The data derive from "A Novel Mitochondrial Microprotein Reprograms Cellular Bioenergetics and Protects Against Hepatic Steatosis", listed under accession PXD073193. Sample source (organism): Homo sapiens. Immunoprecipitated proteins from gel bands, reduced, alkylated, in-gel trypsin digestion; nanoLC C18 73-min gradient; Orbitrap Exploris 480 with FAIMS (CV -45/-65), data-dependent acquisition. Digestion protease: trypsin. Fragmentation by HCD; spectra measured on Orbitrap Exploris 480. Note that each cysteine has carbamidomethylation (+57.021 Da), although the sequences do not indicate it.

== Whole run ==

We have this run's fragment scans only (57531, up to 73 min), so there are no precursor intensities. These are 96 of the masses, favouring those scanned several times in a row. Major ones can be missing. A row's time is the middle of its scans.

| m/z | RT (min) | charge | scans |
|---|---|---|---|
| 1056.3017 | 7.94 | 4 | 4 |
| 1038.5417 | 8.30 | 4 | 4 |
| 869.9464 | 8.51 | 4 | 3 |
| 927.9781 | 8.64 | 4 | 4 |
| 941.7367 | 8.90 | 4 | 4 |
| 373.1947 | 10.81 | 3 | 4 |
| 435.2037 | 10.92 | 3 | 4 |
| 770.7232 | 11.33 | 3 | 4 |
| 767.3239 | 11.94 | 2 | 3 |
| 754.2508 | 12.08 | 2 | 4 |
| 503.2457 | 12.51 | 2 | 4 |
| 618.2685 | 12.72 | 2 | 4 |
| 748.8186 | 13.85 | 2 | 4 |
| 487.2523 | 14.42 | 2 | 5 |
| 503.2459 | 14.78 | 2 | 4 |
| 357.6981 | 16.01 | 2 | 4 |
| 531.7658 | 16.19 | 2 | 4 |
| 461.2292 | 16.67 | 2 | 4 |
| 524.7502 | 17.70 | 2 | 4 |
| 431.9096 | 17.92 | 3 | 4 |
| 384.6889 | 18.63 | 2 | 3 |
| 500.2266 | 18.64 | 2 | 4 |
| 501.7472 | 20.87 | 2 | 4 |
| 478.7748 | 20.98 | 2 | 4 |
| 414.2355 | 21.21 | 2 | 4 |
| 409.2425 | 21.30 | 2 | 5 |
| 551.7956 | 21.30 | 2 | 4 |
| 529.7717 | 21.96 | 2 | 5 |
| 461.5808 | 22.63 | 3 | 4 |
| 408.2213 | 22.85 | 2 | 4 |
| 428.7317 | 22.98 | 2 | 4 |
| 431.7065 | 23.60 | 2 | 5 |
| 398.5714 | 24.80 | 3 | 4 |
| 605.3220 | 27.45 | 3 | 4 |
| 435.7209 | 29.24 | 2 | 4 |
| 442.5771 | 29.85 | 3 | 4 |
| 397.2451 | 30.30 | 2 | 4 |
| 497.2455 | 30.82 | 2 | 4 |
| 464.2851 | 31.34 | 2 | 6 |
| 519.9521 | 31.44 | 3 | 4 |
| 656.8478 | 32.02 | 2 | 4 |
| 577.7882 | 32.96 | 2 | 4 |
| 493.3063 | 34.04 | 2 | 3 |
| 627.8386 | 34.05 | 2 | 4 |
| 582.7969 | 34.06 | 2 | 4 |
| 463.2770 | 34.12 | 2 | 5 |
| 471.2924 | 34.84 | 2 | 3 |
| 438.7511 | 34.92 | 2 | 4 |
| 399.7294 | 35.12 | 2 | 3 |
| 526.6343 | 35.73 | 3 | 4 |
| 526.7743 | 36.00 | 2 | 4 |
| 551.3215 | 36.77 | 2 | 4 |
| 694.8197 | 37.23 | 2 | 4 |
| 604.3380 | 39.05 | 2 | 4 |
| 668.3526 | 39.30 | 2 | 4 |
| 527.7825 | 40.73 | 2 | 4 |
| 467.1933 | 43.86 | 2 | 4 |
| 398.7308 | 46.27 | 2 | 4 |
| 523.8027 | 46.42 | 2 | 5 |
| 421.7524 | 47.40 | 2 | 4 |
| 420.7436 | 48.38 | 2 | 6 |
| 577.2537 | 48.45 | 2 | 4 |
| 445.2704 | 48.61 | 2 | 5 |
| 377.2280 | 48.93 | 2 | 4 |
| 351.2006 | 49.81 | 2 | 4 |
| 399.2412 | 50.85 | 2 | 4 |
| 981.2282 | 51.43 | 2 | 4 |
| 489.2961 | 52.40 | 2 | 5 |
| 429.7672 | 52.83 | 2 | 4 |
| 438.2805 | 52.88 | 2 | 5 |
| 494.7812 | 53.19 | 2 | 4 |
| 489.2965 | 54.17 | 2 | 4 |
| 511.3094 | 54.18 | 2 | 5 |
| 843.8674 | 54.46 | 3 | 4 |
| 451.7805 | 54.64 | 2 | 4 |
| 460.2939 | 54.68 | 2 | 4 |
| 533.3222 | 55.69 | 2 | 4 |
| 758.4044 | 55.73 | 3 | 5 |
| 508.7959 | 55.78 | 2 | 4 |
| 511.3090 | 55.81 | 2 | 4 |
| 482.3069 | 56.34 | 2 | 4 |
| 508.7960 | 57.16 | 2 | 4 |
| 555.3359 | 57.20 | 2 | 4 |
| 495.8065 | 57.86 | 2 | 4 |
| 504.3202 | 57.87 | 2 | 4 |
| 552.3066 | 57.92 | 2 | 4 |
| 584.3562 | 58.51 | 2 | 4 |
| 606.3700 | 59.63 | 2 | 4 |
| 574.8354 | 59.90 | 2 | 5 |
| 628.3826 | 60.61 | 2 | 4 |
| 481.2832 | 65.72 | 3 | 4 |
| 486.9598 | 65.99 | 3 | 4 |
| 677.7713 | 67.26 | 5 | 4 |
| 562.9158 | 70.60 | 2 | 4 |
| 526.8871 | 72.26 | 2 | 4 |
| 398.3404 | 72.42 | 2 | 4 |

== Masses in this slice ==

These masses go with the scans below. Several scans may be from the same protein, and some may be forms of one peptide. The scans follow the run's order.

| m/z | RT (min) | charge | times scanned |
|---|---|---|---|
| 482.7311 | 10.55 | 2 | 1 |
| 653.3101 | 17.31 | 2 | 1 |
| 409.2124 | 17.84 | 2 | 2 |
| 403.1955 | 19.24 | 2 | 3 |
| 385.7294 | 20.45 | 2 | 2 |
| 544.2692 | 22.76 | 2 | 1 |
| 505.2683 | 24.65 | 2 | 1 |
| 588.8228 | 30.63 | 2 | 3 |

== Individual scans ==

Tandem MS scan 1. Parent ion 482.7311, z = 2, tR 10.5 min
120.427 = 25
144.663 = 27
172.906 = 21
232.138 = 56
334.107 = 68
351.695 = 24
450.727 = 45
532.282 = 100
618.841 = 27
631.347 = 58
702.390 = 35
Assignment: M(ox)DAVGKDGR 99%
Peak identities: 232.138 y2; 334.107 b3; 351.695 y7 2+; 450.727 precursor-CH4SO 2+; 532.282 y5; 631.347 y6; 702.390 y7

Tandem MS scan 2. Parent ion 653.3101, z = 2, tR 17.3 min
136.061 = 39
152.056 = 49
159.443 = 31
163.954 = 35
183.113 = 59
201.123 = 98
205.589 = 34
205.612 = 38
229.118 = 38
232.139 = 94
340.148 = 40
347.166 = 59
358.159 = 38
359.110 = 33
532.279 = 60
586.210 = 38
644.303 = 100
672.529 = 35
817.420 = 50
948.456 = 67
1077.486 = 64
Assignment: EVEMDAVGKDGR 99%
Peak identities: 201.123 a2; 229.118 b2; 232.139 y2; 340.148 b3-H2O; 347.166 y3; 358.159 b3; 532.279 y5; 586.210 b5-H2O; 644.303 precursor-H2O 2+; 817.420 y8; 948.456 y9; 1077.486 y10

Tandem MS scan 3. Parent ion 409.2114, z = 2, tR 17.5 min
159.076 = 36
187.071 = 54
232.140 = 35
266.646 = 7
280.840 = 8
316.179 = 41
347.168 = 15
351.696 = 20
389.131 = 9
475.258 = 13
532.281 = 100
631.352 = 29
Compared with scan 2, this peptide measures about 488.20 Da lighter. The peaks in common include that scan's y2, y3 and y5.
Assignment: DAVGKDGR 99%
Peak identities: 159.076 a2; 187.071 b2; 232.140 y2; 266.646 y5 2+; 316.179 y6 2+; 347.168 y3; 351.696 y7 2+; 475.258 y4; 532.281 y5; 631.352 y6

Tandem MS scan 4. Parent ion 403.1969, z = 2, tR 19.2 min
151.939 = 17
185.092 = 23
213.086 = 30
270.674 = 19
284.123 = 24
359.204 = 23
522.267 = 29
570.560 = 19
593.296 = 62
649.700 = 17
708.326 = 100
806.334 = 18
Assignment: PDAGFNGK 70%; something else 30%
Peak identities: 185.092 a2; 213.086 b2; 284.123 b3; 522.267 y5; 593.296 y6; 708.326 y7

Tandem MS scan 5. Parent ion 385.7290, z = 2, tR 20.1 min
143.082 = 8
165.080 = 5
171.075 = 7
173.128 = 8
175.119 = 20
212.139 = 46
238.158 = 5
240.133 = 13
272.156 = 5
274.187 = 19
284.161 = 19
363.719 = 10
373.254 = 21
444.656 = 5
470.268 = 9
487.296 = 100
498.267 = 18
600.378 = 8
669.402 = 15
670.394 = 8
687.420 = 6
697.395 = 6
Assignment: TS(-h2o)INVVR 65%; T(-h2o)SINVVR 20%
The doubt is over which residue is modified.
Peak identities, taking the likeliest candidate: 143.082 a2; 171.075 b2; 175.119 y1; 274.187 y2; 284.161 b3; 373.254 y3; 470.268 y4-NH3; 487.296 y4; 600.378 y5; 669.402 y6

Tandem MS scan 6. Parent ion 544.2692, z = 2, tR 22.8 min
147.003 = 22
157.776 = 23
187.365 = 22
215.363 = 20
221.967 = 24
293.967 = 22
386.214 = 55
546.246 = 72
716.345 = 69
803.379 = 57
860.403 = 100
Assignment: GGLGSGICPNR 99%
Peak identities: 386.214 y3; 546.246 y4; 716.345 y6; 803.379 y7; 860.403 y8

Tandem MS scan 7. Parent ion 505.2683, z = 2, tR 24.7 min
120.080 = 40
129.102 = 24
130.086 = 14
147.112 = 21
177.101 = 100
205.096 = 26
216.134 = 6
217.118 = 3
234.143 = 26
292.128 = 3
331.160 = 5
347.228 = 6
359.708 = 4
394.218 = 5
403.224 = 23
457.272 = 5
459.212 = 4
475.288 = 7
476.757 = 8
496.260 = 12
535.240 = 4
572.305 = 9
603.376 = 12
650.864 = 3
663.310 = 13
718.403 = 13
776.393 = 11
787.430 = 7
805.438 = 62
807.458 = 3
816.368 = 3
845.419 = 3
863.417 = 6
Assignment: GFSDKQISK 99%
Peak identities: 120.080 Imm-F; 129.102 y1-H2O; 130.086 y1-NH3; 147.112 y1; 177.101 a2; 205.096 b2; 216.134 y2-H2O; 217.118 y2-NH3; 234.143 y2; 292.128 b3; 331.160 int(SDK); 347.228 y3; 359.708 y6 2+; 394.218 y7-H2O 2+; 403.224 y7 2+; 457.272 y4-H2O; 475.288 y4; 476.757 y8 2+; 496.260 precursor-H2O 2+; 603.376 y5; 663.310 b6; 718.403 y6; 776.393 b7; 787.430 y7-H2O; 805.438 y7; 845.419 b8-H2O; 863.417 b8

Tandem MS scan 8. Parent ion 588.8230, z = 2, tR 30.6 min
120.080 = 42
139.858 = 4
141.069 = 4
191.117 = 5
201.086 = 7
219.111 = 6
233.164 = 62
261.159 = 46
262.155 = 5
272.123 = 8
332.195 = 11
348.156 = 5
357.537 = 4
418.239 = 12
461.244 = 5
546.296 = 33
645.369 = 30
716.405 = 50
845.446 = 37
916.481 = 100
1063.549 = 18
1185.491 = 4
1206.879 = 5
Assignment: LFAEAVQK(fo)SR 85%; something else 15%
Peak identities: 120.080 Imm-F; 191.117 int(FA-CO); 201.086 int(AE); 219.111 int(FA); 233.164 a2; 261.159 b2; 262.155 y2; 272.123 int(AEA); 332.195 b3; 348.156 int(FAE); 418.239 y3; 461.244 b4; 546.296 y4; 645.369 y5; 716.405 y6; 845.446 y7; 916.481 y8; 1063.549 y9

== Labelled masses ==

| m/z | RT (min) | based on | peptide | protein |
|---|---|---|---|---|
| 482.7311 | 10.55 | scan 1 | M(ox)DAVGKDGR | CPS1 |
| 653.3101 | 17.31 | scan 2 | EVEMDAVGKDGR | CPS1 |
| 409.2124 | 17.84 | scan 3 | DAVGKDGR | CPS1 |
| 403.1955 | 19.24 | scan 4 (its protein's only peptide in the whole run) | PDAGFNGK (uncertain) | FAT2, if the peptide is right (rests on one peptide) |
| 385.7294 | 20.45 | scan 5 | TS(-h2o)INVVR (site uncertain) | CPS1 (or a close relative) |
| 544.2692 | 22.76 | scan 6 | GGLGSGICPNR | CPS1 |
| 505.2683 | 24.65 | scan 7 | GFSDKQISK | CPS1 |
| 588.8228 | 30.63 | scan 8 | LFAEAVQK(fo)SR | CPS1 |

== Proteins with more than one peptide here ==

- Scans 1, 2, 3, 5, 6, 7 and 8: 7 peptides of Carbamoyl-phosphate synthase [ammonia], mitochondrial (CPS1, P31327). These scans cover residues 593-603, 683-689, 911-919, 1175-1186 and 1472-1481 of its 1500 residues. 1 of the peptides could also come from a close relative.